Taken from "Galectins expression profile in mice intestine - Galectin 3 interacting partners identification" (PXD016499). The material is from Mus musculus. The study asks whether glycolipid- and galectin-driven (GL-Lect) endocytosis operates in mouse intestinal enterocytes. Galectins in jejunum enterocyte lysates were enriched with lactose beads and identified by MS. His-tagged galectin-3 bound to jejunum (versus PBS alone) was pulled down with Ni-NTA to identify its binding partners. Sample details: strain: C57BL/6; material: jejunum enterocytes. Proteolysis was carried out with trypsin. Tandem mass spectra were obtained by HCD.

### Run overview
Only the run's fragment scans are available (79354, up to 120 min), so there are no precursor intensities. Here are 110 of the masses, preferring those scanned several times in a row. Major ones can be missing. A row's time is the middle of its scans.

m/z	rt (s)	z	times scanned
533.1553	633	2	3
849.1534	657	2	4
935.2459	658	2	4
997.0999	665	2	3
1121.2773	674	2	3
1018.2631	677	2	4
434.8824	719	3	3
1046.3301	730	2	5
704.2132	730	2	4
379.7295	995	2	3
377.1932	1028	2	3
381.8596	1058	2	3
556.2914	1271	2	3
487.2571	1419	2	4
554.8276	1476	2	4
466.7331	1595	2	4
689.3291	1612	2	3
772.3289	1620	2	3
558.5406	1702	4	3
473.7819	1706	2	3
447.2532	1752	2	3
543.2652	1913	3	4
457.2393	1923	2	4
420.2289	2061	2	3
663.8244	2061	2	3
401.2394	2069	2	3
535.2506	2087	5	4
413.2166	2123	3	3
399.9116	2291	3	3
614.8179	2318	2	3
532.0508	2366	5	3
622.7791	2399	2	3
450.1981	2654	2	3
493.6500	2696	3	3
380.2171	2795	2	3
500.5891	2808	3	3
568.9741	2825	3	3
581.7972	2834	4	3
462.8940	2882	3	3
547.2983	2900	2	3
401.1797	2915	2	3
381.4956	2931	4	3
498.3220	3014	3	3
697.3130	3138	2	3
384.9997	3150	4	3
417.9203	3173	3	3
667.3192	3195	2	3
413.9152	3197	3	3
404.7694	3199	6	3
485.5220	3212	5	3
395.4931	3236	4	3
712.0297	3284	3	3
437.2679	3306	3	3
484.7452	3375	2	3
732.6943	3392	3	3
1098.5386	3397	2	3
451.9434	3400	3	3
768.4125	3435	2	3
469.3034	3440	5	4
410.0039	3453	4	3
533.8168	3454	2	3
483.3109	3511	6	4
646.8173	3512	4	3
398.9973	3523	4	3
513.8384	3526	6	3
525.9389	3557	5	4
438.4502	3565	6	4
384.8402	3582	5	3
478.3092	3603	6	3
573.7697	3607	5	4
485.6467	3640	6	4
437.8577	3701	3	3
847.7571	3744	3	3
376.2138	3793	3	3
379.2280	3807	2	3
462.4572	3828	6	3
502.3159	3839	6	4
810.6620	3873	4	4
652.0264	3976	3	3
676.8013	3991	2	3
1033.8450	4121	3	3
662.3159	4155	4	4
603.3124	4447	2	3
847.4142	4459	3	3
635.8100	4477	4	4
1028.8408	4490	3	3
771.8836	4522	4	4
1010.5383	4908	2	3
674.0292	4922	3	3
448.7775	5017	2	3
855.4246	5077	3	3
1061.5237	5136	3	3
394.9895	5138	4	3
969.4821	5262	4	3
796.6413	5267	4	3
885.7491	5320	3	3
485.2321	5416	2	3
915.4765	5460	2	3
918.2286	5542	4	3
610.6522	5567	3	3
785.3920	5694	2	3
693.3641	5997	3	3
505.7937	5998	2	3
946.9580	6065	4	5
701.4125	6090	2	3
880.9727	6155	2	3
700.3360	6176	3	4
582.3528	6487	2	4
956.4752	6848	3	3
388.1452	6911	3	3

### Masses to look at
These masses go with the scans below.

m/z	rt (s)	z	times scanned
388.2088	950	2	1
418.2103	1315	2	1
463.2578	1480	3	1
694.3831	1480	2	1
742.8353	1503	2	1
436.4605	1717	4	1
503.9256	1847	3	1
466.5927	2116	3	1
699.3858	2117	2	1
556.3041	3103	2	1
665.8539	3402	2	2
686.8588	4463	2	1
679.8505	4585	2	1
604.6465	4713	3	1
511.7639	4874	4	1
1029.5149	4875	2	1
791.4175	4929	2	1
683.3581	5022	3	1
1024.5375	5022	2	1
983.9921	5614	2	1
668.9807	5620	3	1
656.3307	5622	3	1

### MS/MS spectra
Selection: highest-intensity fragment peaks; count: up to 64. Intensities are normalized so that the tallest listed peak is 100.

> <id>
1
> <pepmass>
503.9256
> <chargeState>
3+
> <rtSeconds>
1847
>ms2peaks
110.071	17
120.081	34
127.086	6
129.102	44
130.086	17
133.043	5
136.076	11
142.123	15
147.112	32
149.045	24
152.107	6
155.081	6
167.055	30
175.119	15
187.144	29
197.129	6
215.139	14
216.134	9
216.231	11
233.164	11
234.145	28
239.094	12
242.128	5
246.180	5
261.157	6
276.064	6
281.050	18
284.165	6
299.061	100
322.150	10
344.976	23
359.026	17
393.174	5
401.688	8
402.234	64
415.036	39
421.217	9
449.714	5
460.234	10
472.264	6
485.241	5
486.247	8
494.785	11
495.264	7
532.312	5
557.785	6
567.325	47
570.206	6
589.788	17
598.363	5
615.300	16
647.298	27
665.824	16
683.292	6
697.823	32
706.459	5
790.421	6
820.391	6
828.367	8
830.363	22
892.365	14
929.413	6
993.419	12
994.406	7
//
Potential peptides:
1) FLC[Carbamidomethyl]HSNALPSHVK - highly likely, 90%
Annotation: 147.112 (y(1) +K); 246.180 (y(2) +V); 567.325 (y(5) +PSH); 284.165 (y(5)++); 261.157 (b(2) +FL); 830.363 (b(7)); 129.102 (y(1)-H2O); 130.086 (y(1)-NH3); 233.164 (a(2)); 110.071 (imm H); 120.081 (imm F); 133.043 (imm C(cam))

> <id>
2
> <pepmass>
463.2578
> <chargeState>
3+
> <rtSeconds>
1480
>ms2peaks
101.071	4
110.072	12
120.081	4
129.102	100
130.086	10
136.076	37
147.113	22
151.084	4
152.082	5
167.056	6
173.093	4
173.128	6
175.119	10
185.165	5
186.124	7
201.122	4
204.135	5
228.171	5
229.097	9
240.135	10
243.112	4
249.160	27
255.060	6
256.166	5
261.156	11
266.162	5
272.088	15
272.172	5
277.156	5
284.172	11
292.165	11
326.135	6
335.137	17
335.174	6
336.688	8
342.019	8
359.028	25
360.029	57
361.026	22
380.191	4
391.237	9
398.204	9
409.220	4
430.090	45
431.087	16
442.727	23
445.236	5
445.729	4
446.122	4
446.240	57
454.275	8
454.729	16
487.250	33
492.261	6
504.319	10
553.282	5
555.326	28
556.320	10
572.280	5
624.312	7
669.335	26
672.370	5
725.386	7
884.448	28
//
Potential peptides:
1) LYKVPDGKPENK - almost certain, 99%
Annotation: 147.113 (y(1) +K); 261.156 (y(2) +N); 487.250 (y(4) +PE); 672.370 (y(6) +GK); 336.688 (y(6)++); 884.448 (y(8) +PD); 442.727 (y(8)++); 492.261 (y(9)++ +V); 277.156 (b(2) +LY); 504.319 (b(4) +KV); 129.102 (y(1)-H2O); 130.086 (y(1)-NH3); 249.160 (a(2)); 391.237 (int(YKV)); 398.204 (int(PDGK)); 136.076 (imm Y)

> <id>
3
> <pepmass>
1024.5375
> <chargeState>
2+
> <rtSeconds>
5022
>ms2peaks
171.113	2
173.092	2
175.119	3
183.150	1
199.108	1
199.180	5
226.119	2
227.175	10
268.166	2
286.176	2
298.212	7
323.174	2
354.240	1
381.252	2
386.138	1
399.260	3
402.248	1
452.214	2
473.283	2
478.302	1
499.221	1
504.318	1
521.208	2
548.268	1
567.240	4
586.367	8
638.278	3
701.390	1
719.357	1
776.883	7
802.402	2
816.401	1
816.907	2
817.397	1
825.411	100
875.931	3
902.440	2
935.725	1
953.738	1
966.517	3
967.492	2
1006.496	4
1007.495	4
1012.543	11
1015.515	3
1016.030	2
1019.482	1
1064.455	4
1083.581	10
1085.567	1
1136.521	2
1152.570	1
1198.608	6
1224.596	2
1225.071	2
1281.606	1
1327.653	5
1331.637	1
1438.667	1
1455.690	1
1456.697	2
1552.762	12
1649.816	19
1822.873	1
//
Potential peptides:
1) ILATPPQEDAPS[Formyl]VDIANIR - highly likely, 85%
2) anything else - less likely, 15%
Annotation: 175.119 (y(1) +R); 402.248 (y(3) +NI); 473.283 (y(4) +A); 586.367 (y(5) +I); 701.390 (y(6) +D); 1012.543 (y(9) +PS[Formyl]V); 1083.581 (y(10) +A); 1198.608 (y(11) +D); 1327.653 (y(12) +E); 1552.762 (y(14) +PQ); 776.883 (y(14)++); 1649.816 (y(15) +P); 825.411 (y(15)++); 875.931 (y(16)++ +T); 227.175 (b(2) +IL); 298.212 (b(3) +A); 399.260 (b(4) +T); 719.357 (y(13)-H2O++); 816.401 (y(15)-H2O++); 902.440 (y(17)-H2O++); 381.252 (b(4)-H2O); 478.302 (b(5)-H2O); 199.180 (a(2)); 1016.030 (precursor-NH3++); 171.113 (int(TP-CO)); 173.092 (int(AT)); 199.108 (int(TP)); 226.119 (int(PQ)); 268.166 (int(LAT-H2O)); 286.176 (int(LAT)); 323.174 (int(PPQ)); 452.214 (int(PPQE)); 567.240 (int(PPQED)); 638.278 (int(PPQEDA)); 816.907 (y(15)-H2O++ 13C)

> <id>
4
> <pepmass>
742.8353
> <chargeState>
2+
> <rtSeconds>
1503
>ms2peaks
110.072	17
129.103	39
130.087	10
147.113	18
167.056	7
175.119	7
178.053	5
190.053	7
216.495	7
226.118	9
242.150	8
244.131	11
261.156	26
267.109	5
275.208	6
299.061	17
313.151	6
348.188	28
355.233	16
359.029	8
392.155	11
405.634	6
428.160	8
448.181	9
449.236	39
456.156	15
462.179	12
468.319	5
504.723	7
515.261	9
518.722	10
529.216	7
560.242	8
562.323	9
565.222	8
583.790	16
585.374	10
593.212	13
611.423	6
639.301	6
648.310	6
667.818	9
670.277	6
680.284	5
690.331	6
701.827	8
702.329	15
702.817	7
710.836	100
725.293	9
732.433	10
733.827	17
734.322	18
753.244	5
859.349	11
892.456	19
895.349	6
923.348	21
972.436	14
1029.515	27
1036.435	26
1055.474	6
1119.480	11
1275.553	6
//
Potential peptides:
1) [Acetyl]-M[Oxidation]EHHC[Carbamidomethyl]GLITSNK - almost certain, 99%
Annotation: 147.113 (y(1) +K); 261.156 (y(2) +N); 348.188 (y(3) +S); 449.236 (y(4) +T); 562.323 (y(5) +I); 732.433 (y(7) +GL); 892.456 (y(8) +C[Carbamidomethyl]); 1029.515 (y(9) +H); 515.261 (y(9)++); 583.790 (y(10)++ +H); 648.310 (y(11)++ +E); 190.053 (b(1) +[Acetyl]-M[Oxidation]); 456.156 (b(3) +EH); 593.212 (b(4) +H); 753.244 (b(5) +C[Carbamidomethyl]); 405.634 (b(6)++ +G); 923.348 (b(7) +L); 462.179 (b(7)++); 1036.435 (b(8) +I); 518.722 (b(8)++); 129.103 (y(1)-H2O); 130.087 (y(1)-NH3); 244.131 (y(2)-NH3); 639.301 (y(11)-H2O++); 392.155 (b(3)-CH4SO); 529.216 (b(4)-CH4SO); 859.349 (b(7)-CH4SO); 972.436 (b(8)-CH4SO); 1119.480 (b(9)-H2O); 560.242 (b(9)-H2O++); 428.160 (a(3)); 565.222 (a(4)); 710.836 (precursor-CH4SO++); 733.827 (precursor-H2O++); 734.322 (precursor-NH3++); 267.109 (int(EH)); 110.072 (imm H)

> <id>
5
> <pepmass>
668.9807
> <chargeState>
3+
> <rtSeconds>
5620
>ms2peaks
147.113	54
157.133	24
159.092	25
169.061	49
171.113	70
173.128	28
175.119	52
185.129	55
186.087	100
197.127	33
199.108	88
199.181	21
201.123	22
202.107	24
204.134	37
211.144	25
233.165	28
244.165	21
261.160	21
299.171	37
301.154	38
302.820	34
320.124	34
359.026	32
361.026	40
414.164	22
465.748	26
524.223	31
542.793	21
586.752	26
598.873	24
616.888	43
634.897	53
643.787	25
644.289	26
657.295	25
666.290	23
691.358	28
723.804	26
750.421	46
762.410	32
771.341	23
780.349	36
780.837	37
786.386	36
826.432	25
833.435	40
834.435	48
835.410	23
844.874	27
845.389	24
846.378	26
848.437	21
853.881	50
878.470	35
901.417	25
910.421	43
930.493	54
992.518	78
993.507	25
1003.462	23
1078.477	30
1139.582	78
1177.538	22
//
Potential peptides:
1) GQLFIDDTFPAAASSIGEK plus a calcium ion in place of two protons (+37.947 Da), site not determined - highly likely, 90%
Annotation: 147.113 (y(1) +K); 691.358 (y(7)); 833.435 (y(9) +AA); 930.493 (y(10) +P); 465.748 (y(10)++); 666.290 (y(13)++ +D[Cation:Ca]TF); 723.804 (y(14)++ +D); 780.349 (y(15)++ +I); 853.881 (y(16)++ +F); 910.421 (y(17)++ +L); 186.087 (b(2) +GQ); 299.171 (b(3) +L); 657.295 (y(13)-H2O++); 771.341 (y(15)-H2O++); 844.874 (y(16)-H2O++); 901.417 (y(17)-H2O++); 169.061 (b(2)-NH3)

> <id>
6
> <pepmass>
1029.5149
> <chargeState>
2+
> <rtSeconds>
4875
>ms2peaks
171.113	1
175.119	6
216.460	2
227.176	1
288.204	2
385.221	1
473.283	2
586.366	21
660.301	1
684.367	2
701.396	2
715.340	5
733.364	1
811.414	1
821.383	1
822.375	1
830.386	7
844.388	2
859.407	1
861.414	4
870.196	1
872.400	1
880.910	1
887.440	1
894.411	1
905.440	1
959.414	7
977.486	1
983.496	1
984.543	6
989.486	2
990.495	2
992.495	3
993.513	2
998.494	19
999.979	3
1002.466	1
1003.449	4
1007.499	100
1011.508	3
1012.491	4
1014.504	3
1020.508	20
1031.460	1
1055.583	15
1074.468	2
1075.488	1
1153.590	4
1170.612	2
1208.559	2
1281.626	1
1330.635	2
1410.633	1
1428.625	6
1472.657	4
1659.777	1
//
Against scan 3, the neutral mass is about 9.95 Da heavier. Shared peaks include scan 3's b(2), y(1), y(4), y(5) and y(6). Shifted by that mass, divided by the ion's charge: that scan's y(15) to 1659.777, y(15)++ to 830.386, y(16)++ to 880.910.
Potential peptides:
1) ILATPPQEDAPSVDIANIR + a calcium ion in place of two protons (+37.947 Da) (site open) - highly likely, 90%
Annotation: 175.119 (y(1) +R); 288.204 (y(2) +I); 473.283 (y(4) +AN); 586.366 (y(5) +I); 701.396 (y(6) +D); 984.543 (y(9) +PSV); 1055.583 (y(10) +A); 1170.612 (y(11) +D); 1659.777 (y(15)); 830.386 (y(15)++); 880.910 (y(16)++ +T); 227.176 (b(2) +IL); 1003.449 (b(9)); 1074.468 (b(10) +A); 1472.657 (b(14)); 385.221 (y(3)-NH3); 684.367 (y(6)-NH3); 1153.590 (y(11)-NH3); 660.301 (y(12)-H2O++); 821.383 (y(15)-H2O++); 872.400 (y(16)-NH3++); 1020.508 (precursor-H2O++)

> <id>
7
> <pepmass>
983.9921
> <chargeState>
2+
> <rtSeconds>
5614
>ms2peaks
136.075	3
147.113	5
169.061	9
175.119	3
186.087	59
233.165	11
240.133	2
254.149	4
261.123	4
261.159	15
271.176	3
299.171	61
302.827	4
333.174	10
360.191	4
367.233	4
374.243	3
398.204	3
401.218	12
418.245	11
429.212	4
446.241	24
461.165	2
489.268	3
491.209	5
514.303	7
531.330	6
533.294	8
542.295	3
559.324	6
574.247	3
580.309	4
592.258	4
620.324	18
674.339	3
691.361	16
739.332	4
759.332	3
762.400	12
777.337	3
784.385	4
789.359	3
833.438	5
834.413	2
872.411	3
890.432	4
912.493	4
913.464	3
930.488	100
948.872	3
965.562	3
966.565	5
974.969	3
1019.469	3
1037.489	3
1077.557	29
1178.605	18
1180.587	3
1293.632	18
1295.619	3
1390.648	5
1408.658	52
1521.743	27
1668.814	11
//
Relative to scan 5, the neutral mass is about 37.95 Da lighter. The peaks in common include that scan's b(2), b(3), y(1), y(7), y(9) and y(10).
Potential peptides:
1) GQLFIDDTFPAAASSIGEK - almost certain, 99%
Annotation: 147.113 (y(1) +K); 333.174 (y(3) +GE); 533.294 (y(5) +SI); 620.324 (y(6) +S); 691.361 (y(7) +A); 762.400 (y(8) +A); 833.438 (y(9) +A); 930.488 (y(10) +P); 1077.557 (y(11) +F); 1178.605 (y(12) +T); 1293.632 (y(13) +D); 1408.658 (y(14) +D); 1668.814 (y(16) +FI); 186.087 (b(2) +GQ); 299.171 (b(3) +L); 446.241 (b(4) +F); 559.324 (b(5) +I); 890.432 (b(8) +DDT); 1037.489 (b(9) +F); 913.464 (y(10)-NH3); 1390.648 (y(14)-H2O); 169.061 (b(2)-NH3); 429.212 (b(4)-NH3); 542.295 (b(5)-NH3); 872.411 (b(8)-H2O); 271.176 (a(3)); 418.245 (a(4)); 531.330 (a(5)); 233.165 (int(LF-CO)); 240.133 (int(PAA)); 261.159 (int(LF)); 374.243 (int(LFI)); 398.204 (int(PAAAS)); 489.268 (int(LFID))

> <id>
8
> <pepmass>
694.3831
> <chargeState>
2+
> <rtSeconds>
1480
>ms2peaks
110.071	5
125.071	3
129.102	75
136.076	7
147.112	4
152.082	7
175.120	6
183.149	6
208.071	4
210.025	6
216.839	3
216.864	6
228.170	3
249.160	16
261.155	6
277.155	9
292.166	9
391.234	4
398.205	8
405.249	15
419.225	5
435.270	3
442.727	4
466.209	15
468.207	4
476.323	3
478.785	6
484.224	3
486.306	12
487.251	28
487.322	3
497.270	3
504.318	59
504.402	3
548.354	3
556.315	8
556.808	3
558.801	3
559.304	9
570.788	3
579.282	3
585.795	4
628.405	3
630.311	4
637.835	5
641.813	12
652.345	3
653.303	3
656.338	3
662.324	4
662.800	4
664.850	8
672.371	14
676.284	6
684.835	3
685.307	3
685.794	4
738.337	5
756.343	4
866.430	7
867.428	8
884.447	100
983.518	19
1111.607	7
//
The same neutral mass as scan 2, at another charge and at about the same time. Shared peaks include scan 2's b(2), b(4), y(1), y(2), y(4), y(6), y(8) and y(8)++.
Potential peptides:
1) LYKVPDGKPENK - almost certain, 99%
Annotation: 147.112 (y(1) +K); 261.155 (y(2) +N); 487.251 (y(4) +PE); 672.371 (y(6) +GK); 884.447 (y(8) +PD); 442.727 (y(8)++); 983.518 (y(9) +V); 1111.607 (y(10) +K); 556.315 (y(10)++); 637.835 (y(11)++ +Y); 277.155 (b(2) +LY); 405.249 (b(3) +K); 504.318 (b(4) +V); 129.102 (y(1)-H2O); 866.430 (y(8)-H2O); 867.428 (y(8)-NH3); 486.306 (b(4)-H2O); 249.160 (a(2)); 476.323 (a(4)); 228.170 (int(KV)); 292.166 (int(YK)); 391.234 (int(YKV)); 398.205 (int(PDGK)); 136.076 (imm Y)

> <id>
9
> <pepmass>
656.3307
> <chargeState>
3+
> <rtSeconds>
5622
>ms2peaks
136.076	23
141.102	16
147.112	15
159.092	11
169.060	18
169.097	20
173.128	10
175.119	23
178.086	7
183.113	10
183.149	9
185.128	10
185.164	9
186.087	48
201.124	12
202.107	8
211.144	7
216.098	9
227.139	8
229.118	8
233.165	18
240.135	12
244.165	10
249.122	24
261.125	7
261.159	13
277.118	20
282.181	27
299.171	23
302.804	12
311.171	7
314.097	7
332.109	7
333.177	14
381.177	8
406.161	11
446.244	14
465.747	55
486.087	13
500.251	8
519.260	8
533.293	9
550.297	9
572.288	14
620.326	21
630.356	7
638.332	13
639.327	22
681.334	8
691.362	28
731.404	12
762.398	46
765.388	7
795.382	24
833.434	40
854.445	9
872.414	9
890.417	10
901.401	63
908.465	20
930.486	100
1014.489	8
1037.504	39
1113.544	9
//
The same neutral mass as scan 7, at another charge and at about the same time. The peaks in common include that scan's y(1), y(3), y(5), y(6), y(7), y(8), y(9) and y(10).
Potential peptides:
1) GQLFIDDTFPAAASSIGEK - almost certain, 99%
Annotation: 147.112 (y(1) +K); 333.177 (y(3) +GE); 533.293 (y(5) +SI); 620.326 (y(6) +S); 691.362 (y(7) +A); 762.398 (y(8) +A); 833.434 (y(9) +A); 930.486 (y(10) +P); 465.747 (y(10)++); 186.087 (b(2) +GQ); 299.171 (b(3) +L); 446.244 (b(4) +F); 890.417 (b(8)); 169.060 (b(2)-NH3); 872.414 (b(8)-H2O); 141.102 (int(PA-CO)); 169.097 (int(PA)); 173.128 (int(SI-CO)); 183.113 (int(SI-H2O)); 201.124 (int(SI)); 229.118 (int(ID)); 233.165 (int(LF-CO)); 240.135 (int(PAA)); 249.122 (int(TF)); 261.159 (int(LF)); 311.171 (int(PAAA)); 314.097 (int(DDT-H2O)); 332.109 (int(DDT))

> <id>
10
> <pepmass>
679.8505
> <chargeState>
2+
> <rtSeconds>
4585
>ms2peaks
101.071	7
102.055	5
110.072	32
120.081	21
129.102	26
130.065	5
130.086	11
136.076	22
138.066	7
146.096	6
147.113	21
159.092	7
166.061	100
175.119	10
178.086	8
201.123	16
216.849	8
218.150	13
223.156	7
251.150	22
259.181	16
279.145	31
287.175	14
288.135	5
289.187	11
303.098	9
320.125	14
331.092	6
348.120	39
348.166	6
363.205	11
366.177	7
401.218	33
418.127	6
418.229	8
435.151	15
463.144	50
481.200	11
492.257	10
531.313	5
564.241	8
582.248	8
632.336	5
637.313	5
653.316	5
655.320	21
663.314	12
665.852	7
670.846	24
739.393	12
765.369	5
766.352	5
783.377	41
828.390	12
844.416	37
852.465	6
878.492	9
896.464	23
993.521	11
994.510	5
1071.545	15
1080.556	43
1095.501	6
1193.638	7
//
Potential peptides:
1) [Formyl]-HISDTVFLEAAK - highly likely, 90%
Annotation: 147.113 (y(1) +K); 218.150 (y(2) +A); 289.187 (y(3) +A); 418.229 (y(4) +E); 531.313 (y(5) +L); 878.492 (y(8) +TVF); 993.521 (y(9) +D); 1080.556 (y(10) +S); 1193.638 (y(11) +I); 166.061 (b(1) +[Formyl]-H); 279.145 (b(2) +I); 366.177 (b(3) +S); 481.200 (b(4) +D); 582.248 (b(5) +T); 828.390 (b(7) +VF); 129.102 (y(1)-H2O); 130.086 (y(1)-NH3); 201.123 (y(2)-NH3); 348.166 (b(3)-H2O); 564.241 (b(5)-H2O); 663.314 (b(6)-H2O); 138.066 (a(1)); 251.150 (a(2)); 670.846 (precursor-H2O++); 102.055 (imm E); 110.072 (imm H); 120.081 (imm F)

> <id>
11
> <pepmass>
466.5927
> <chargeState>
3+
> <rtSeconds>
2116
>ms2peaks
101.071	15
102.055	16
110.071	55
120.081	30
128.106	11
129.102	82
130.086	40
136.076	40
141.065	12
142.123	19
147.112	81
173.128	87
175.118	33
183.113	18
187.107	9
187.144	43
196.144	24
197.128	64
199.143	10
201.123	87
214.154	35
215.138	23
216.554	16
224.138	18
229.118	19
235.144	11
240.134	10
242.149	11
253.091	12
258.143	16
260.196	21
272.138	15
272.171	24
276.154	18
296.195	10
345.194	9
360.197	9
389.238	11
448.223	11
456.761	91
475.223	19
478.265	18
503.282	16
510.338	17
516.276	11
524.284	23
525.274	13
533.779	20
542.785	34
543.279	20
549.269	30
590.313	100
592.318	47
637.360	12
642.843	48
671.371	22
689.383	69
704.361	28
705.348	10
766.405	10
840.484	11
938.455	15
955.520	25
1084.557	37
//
Potential peptides:
1) ITVEDSDKHLLK - almost certain, 99%
Annotation: 147.112 (y(1) +K); 260.196 (y(2) +L); 187.144 (y(3)++ +L); 510.338 (y(4) +H); 840.484 (y(7) +SDK); 955.520 (y(8) +D); 478.265 (y(8)++); 1084.557 (y(9) +E); 542.785 (y(9)++); 592.318 (y(10)++ +V); 642.843 (y(11)++ +T); 215.138 (b(2) +IT); 129.102 (y(1)-H2O); 130.086 (y(1)-NH3); 533.779 (y(9)-H2O++); 197.128 (b(2)-H2O); 296.195 (b(3)-H2O); 102.055 (imm E); 110.071 (imm H)

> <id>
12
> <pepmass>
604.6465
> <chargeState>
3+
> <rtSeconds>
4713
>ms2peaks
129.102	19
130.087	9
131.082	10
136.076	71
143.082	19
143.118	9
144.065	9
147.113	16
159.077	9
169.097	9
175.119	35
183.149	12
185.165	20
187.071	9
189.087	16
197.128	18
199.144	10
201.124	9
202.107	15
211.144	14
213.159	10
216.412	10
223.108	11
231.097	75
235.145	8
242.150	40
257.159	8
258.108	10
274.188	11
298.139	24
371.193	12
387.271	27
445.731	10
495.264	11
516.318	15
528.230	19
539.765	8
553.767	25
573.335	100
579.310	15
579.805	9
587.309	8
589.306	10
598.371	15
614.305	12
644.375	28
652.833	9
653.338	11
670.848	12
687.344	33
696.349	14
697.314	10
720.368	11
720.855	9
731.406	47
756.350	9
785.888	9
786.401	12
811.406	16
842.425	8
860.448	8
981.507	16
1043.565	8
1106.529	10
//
Potential peptides:
1) AAVLQELATHLHPAEPD - less likely, 30%
2) anything else - more likely than not, 70%
Annotation: 231.097 (y(2) +PD); 528.230 (y(5) +PAE); 785.888 (y(14)++); 143.082 (b(2) +AA); 242.150 (b(3) +V)

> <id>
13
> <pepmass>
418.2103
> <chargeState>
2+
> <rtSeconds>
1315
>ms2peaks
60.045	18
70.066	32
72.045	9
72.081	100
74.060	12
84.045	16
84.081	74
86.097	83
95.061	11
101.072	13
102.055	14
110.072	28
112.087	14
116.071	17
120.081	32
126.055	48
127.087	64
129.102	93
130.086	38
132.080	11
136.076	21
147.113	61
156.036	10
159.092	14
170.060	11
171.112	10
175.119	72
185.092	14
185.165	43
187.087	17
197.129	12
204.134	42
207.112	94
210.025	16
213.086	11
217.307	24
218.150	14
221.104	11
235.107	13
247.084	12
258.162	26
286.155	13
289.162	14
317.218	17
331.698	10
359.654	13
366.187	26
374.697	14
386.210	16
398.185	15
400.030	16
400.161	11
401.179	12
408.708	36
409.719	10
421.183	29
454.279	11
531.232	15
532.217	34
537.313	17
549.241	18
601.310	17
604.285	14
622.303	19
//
Potential peptides:
1) SFM[Oxidation]HIGK - almost certain, 99%
Annotation: 147.113 (y(1) +K); 204.134 (y(2) +G); 317.218 (y(3) +I); 454.279 (y(4) +H); 601.310 (y(5) +M[Oxidation]); 374.697 (y(6)++ +F); 235.107 (b(2) +SF); 129.102 (y(1)-H2O); 130.086 (y(1)-NH3); 537.313 (y(5)-CH4SO); 366.187 (y(6)-NH3++); 60.045 (a(1)); 207.112 (a(2)); 386.210 (precursor-CH4SO++); 398.185 (int(M[Oxidation]HI)); 84.081 (imm K-NH3); 86.097 (imm L/I); 110.072 (imm H); 120.081 (imm F)

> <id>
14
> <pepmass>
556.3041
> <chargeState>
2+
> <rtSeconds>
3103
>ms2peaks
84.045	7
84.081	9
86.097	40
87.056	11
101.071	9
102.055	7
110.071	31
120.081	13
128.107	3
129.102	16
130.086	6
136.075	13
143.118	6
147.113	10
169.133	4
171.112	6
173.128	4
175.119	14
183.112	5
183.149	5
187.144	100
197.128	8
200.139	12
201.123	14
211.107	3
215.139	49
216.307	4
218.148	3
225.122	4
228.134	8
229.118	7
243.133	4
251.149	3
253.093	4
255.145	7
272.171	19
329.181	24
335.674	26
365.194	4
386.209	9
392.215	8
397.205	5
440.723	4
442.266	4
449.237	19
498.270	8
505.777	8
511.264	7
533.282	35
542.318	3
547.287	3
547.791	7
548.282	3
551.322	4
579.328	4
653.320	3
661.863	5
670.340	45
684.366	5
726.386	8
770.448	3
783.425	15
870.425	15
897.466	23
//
Potential peptides:
1) TLNLHFNPR - almost certain, 99%
Annotation: 175.119 (y(1) +R); 272.171 (y(2) +P); 533.282 (y(4) +FN); 670.340 (y(5) +H); 335.674 (y(5)++); 783.425 (y(6) +L); 392.215 (y(6)++); 897.466 (y(7) +N); 449.237 (y(7)++); 505.777 (y(8)++ +L); 215.139 (b(2) +TL); 329.181 (b(3) +N); 442.266 (b(4) +L); 579.328 (b(5) +H); 726.386 (b(6) +F); 255.145 (y(2)-NH3); 653.320 (y(5)-NH3); 440.723 (y(7)-NH3++); 197.128 (b(2)-H2O); 187.144 (a(2)); 547.791 (precursor-NH3++); 200.139 (int(LN-CO)); 228.134 (int(LN)); 251.149 (int(LH)); 365.194 (int(NLH)); 86.097 (imm L/I); 87.056 (imm N); 110.071 (imm H); 120.081 (imm F)

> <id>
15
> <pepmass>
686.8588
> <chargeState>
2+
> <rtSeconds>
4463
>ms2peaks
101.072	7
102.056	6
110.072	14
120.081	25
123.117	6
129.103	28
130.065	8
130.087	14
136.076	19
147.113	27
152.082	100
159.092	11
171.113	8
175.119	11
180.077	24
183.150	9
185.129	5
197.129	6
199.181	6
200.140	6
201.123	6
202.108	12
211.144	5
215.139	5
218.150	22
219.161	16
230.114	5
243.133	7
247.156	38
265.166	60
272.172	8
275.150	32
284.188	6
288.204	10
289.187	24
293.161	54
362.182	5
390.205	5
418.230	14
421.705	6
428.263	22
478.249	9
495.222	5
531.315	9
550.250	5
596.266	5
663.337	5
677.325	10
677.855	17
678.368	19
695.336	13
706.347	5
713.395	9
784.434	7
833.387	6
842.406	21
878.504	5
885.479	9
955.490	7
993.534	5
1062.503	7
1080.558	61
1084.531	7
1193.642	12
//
Against scan 10, the neutral mass is about 14.02 Da heavier. Shared peaks include that scan's y(2), y(3), y(4), y(5), y(8), y(9), y(10) and y(11). Moved by the same mass: that scan's b(1) to 180.077, b(2) to 293.161, b(4) to 495.222, b(5) to 596.266, b(7) to 842.406.
Potential peptides:
1) [Acetyl]-HISDTVFLEAAK - more likely than not, 80%
2) anything else - less likely, 20%
Annotation: 147.113 (y(1) +K); 218.150 (y(2) +A); 289.187 (y(3) +A); 418.230 (y(4) +E); 531.315 (y(5) +L); 878.504 (y(8) +TVF); 993.534 (y(9) +D); 1080.558 (y(10) +S); 1193.642 (y(11) +I); 180.077 (b(1) +[Acetyl]-H); 293.161 (b(2) +I); 495.222 (b(4) +SD); 596.266 (b(5) +T); 695.336 (b(6) +V); 842.406 (b(7) +F); 421.705 (b(7)++); 955.490 (b(8) +L); 478.249 (b(8)++); 1084.531 (b(9) +E); 129.103 (y(1)-H2O); 130.087 (y(1)-NH3); 200.140 (y(2)-H2O); 201.123 (y(2)-NH3); 275.150 (b(2)-H2O); 362.182 (b(3)-H2O); 677.325 (b(6)-H2O); 152.082 (a(1)); 265.166 (a(2)); 677.855 (precursor-H2O++); 215.139 (int(LE-CO)); 243.133 (int(LE)); 390.205 (int(FLE)); 102.056 (imm E); 110.072 (imm H); 120.081 (imm F)

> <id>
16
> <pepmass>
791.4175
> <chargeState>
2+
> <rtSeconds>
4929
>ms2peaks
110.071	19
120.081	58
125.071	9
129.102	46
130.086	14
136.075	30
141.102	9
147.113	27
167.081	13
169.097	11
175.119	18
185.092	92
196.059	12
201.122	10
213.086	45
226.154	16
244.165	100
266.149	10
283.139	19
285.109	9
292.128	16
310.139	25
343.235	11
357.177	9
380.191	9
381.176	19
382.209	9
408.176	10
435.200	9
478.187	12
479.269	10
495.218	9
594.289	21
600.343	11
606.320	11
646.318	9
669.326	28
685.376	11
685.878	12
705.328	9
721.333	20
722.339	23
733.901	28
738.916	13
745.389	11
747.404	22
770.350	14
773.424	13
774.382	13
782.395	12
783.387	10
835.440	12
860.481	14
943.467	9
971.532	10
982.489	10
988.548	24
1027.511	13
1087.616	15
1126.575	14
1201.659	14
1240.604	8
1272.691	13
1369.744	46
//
Potential peptides:
1) DPPANVQLFQEVPK - almost certain, 99%
Annotation: 147.113 (y(1) +K); 244.165 (y(2) +P); 343.235 (y(3) +V); 600.343 (y(5) +QE); 747.404 (y(6) +F); 860.481 (y(7) +L); 988.548 (y(8) +Q); 1087.616 (y(9) +V); 1201.659 (y(10) +N); 1272.691 (y(11) +A); 1369.744 (y(12) +P); 685.376 (y(12)++); 733.901 (y(13)++ +P); 213.086 (b(2) +DP); 310.139 (b(3) +P); 381.176 (b(4) +A); 495.218 (b(5) +N); 594.289 (b(6) +V); 722.339 (b(7) +Q); 835.440 (b(8) +L); 982.489 (b(9) +F); 129.102 (y(1)-H2O); 130.086 (y(1)-NH3); 226.154 (y(2)-H2O); 971.532 (y(8)-NH3); 292.128 (b(3)-H2O); 478.187 (b(5)-NH3); 705.328 (b(7)-NH3); 185.092 (a(2)); 141.102 (int(PA-CO)); 169.097 (int(PA)); 266.149 (int(PPA)); 283.139 (int(PAN)); 357.177 (int(QEV)); 380.191 (int(PPAN)); 382.209 (int(PANV)); 120.081 (imm F); 685.878 (y(12)++ 13C)

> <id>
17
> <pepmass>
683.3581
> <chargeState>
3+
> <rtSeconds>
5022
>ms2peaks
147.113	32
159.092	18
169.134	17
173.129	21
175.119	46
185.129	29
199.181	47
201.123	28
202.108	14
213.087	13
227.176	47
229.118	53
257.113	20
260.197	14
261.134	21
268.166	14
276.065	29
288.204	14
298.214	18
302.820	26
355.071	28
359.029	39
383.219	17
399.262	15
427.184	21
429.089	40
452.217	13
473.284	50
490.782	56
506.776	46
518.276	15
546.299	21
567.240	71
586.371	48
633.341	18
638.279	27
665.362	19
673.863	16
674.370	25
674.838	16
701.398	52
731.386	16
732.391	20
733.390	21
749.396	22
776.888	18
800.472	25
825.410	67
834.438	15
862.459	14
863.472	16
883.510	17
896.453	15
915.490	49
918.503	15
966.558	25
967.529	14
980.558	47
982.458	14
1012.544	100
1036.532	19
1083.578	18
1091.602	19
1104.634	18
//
The same neutral mass as scan 3, at another charge and at about the same time. The peaks in common include scan 3's y(1), y(4), y(5), y(6), y(9), y(10), y(14)++ and y(15)++.
Potential peptides:
1) ILATPPQEDAPS[Formyl]VDIANIR - highly likely, 90%
Annotation: 175.119 (y(1) +R); 288.204 (y(2) +I); 473.284 (y(4) +AN); 586.371 (y(5) +I); 701.398 (y(6) +D); 800.472 (y(7) +V); 915.490 (y(8) +S[Formyl]); 1012.544 (y(9) +P); 506.776 (y(9)++); 1083.578 (y(10) +A); 776.888 (y(14)++); 825.410 (y(15)++ +P); 227.176 (b(2) +IL); 298.214 (b(3) +A); 399.262 (b(4) +T); 1036.532 (b(10)); 199.181 (a(2)); 427.184 (int(PS[Formyl]VD)); 452.217 (int(PPQE)); 567.240 (int(PPQED)); 638.279 (int(PPQEDA))

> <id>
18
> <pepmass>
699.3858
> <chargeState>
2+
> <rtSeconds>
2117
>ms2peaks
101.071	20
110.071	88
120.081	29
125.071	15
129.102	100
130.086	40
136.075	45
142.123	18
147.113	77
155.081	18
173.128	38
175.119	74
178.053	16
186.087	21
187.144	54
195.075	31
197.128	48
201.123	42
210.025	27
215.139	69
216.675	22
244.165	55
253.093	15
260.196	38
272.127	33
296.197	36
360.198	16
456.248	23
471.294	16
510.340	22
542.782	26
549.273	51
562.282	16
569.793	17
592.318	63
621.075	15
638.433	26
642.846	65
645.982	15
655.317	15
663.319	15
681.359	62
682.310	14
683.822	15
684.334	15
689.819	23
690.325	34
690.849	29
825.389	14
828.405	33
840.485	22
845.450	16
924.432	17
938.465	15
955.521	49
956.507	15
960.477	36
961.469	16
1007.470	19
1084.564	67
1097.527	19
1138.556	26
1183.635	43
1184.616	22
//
Same neutral mass as scan 11, at another charge and at about the same time. Shared peaks include that scan's y(2), y(4), y(7), y(8), y(9), y(9)++, y(10)++ and y(11)++.
Potential peptides:
1) ITVEDSDKHLLK - almost certain, 99%
Annotation: 147.113 (y(1) +K); 260.196 (y(2) +L); 510.340 (y(4) +HL); 638.433 (y(5) +K); 840.485 (y(7) +SD); 955.521 (y(8) +D); 1084.564 (y(9) +E); 542.782 (y(9)++); 1183.635 (y(10) +V); 592.318 (y(10)++); 642.846 (y(11)++ +T); 215.139 (b(2) +IT); 1138.556 (b(10)); 569.793 (b(10)++); 129.102 (y(1)-H2O); 130.086 (y(1)-NH3); 197.128 (b(2)-H2O); 296.197 (b(3)-H2O); 1007.470 (b(9)-H2O); 187.144 (a(2)); 173.128 (int(TV-CO)); 201.123 (int(TV)); 110.071 (imm H)

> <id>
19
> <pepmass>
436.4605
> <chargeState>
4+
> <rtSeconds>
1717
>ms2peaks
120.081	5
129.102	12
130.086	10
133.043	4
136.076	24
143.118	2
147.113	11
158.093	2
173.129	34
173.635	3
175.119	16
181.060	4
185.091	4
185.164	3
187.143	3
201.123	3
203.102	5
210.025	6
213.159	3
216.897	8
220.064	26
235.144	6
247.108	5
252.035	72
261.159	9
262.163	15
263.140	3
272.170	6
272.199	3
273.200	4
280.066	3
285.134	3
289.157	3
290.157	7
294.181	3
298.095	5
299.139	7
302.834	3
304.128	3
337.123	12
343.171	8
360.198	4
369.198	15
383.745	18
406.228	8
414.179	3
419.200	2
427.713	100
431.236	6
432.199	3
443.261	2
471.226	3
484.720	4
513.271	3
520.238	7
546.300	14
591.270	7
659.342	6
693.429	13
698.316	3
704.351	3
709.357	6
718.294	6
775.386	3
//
Potential peptides:
1) RADQSC[Carbamidomethyl]HLAIC[Carbamidomethyl]HFK - highly likely, 90%
Annotation: 147.113 (y(1) +K); 294.181 (y(2) +F); 431.236 (y(3) +H); 591.270 (y(4) +C[Carbamidomethyl]); 704.351 (y(5) +I); 775.386 (y(6) +A); 513.271 (y(8)++ +HL); 343.171 (b(3) +RAD); 471.226 (b(4) +Q); 718.294 (b(6) +SC[Carbamidomethyl]); 484.720 (b(8)++ +HL); 520.238 (b(9)++ +A); 129.102 (y(1)-H2O); 130.086 (y(1)-NH3); 432.199 (precursor-NH3++++); 120.081 (imm F); 133.043 (imm C(cam))

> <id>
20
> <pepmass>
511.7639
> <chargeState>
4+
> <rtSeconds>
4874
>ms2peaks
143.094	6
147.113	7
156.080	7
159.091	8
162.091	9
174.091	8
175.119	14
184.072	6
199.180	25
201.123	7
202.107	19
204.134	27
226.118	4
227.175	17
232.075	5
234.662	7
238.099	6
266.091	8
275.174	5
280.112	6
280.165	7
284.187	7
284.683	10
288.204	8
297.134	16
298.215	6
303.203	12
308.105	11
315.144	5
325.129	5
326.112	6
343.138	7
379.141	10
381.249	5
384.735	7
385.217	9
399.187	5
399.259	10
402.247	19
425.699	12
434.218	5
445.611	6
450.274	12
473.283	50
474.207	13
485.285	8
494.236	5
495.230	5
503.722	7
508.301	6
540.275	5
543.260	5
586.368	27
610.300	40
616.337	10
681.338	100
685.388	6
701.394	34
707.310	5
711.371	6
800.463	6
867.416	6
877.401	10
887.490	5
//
Relative to scan 17, the neutral mass is about 4.03 Da lighter. Shared peaks include scan 17's b(3), b(4), y(1), y(2), y(4), y(5), y(6) and y(7).
Potential peptides:
1) ILATPPQEDAPSVDIANIR, carrying an aluminium ion in place of three protons (+23.958 Da) at an undetermined site - highly likely, 90%
Annotation: 175.119 (y(1) +R); 288.204 (y(2) +I); 402.247 (y(3) +N); 473.283 (y(4) +A); 586.368 (y(5) +I); 701.394 (y(6) +D); 800.463 (y(7) +V); 887.490 (y(8) +S); 227.175 (b(2) +IL); 298.215 (b(3) +A); 399.259 (b(4) +T); 385.217 (y(3)-NH3); 381.249 (b(4)-H2O); 199.180 (a(2)); 399.187 (int(PSVD))

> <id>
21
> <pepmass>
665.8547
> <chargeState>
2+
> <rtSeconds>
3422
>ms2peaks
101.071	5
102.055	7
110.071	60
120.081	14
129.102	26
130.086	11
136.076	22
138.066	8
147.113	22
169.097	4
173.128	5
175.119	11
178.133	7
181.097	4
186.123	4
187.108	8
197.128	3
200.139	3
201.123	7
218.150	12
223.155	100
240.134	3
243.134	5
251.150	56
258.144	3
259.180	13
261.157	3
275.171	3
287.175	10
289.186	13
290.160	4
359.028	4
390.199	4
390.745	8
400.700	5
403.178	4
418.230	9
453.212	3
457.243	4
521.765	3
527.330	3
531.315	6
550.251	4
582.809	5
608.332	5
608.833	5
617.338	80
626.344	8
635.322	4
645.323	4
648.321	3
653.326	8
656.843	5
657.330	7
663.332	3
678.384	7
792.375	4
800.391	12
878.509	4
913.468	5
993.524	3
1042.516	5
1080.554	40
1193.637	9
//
Relative to scan 10, this peptide measures about 27.99 Da lighter. The peaks in common include scan 10's y(1), y(2), y(3), y(4), y(5), y(9), y(10) and y(11). Moved by the same mass: that scan's b(2) to 251.150, b(4) to 453.212, b(7) to 800.391.
Potential peptides:
1) HISDTVFLEAAK - almost certain, 99%
Annotation: 147.113 (y(1) +K); 218.150 (y(2) +A); 289.186 (y(3) +A); 418.230 (y(4) +E); 531.315 (y(5) +L); 678.384 (y(6) +F); 993.524 (y(9) +DTV); 1080.554 (y(10) +S); 1193.637 (y(11) +I); 251.150 (b(2) +HI); 453.212 (b(4) +SD); 653.326 (b(6) +TV); 800.391 (b(7) +F); 400.700 (b(7)++); 913.468 (b(8) +L); 457.243 (b(8)++); 1042.516 (b(9) +E); 521.765 (b(9)++); 129.102 (y(1)-H2O); 130.086 (y(1)-NH3); 200.139 (y(2)-H2O); 201.123 (y(2)-NH3); 635.322 (b(6)-H2O); 223.155 (a(2)); 656.843 (precursor-H2O++); 243.134 (int(LE)); 390.199 (int(FLE)); 102.055 (imm E); 110.071 (imm H); 120.081 (imm F)

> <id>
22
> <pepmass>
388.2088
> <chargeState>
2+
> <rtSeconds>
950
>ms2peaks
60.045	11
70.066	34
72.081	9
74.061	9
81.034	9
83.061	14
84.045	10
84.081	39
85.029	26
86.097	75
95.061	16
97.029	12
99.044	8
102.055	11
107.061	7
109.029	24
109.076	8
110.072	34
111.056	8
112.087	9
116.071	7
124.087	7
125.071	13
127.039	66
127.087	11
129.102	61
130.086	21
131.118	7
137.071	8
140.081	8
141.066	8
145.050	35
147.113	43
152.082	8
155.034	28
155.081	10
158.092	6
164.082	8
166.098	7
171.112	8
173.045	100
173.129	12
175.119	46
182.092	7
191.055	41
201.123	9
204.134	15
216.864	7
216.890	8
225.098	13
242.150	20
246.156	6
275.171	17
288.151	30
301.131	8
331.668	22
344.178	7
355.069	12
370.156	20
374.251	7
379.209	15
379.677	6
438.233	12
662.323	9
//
Potential peptides:
1) ISHYAGK - almost certain, 99%
Annotation: 147.113 (y(1) +K); 204.134 (y(2) +G); 275.171 (y(3) +A); 438.233 (y(4) +Y); 288.151 (y(5)++ +H); 662.323 (y(6) +S); 331.668 (y(6)++); 201.123 (b(2) +IS); 129.102 (y(1)-H2O); 130.086 (y(1)-NH3); 173.129 (a(2)); 379.209 (precursor-H2O++); 60.045 (imm S); 84.081 (imm K-NH3); 86.097 (imm L/I); 110.072 (imm H)

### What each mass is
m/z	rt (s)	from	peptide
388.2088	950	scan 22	ISHYAGK
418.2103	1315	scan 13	SFM[Oxidation]HIGK
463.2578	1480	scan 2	LYKVPDGKPENK
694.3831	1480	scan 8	LYKVPDGKPENK
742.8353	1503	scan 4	[Acetyl]-M[Oxidation]EHHC[Carbamidomethyl]GLITSNK
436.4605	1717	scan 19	RADQSC[Carbamidomethyl]HLAIC[Carbamidomethyl]HFK
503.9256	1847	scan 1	FLC[Carbamidomethyl]HSNALPSHVK
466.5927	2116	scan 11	ITVEDSDKHLLK
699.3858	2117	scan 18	ITVEDSDKHLLK
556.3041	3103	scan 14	TLNLHFNPR
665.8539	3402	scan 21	HISDTVFLEAAK
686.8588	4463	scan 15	[Acetyl]-HISDTVFLEAAK (uncertain)
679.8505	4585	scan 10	[Formyl]-HISDTVFLEAAK
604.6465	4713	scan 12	AAVLQELATHLHPAEPD (only a guess)
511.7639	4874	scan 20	ILATPPQEDAPSVDIANIR and an aluminium ion in place of three protons (+23.958 Da), position not fixed by the fragments
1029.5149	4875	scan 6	ILATPPQEDAPSVDIANIR + a calcium ion in place of two protons (+37.947 Da) (site open)
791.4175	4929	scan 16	DPPANVQLFQEVPK
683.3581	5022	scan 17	ILATPPQEDAPS[Formyl]VDIANIR
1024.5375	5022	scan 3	ILATPPQEDAPS[Formyl]VDIANIR
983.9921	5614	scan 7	GQLFIDDTFPAAASSIGEK
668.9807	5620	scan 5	GQLFIDDTFPAAASSIGEK with a calcium ion in place of two protons (+37.947 Da); the site is not settled
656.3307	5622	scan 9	GQLFIDDTFPAAASSIGEK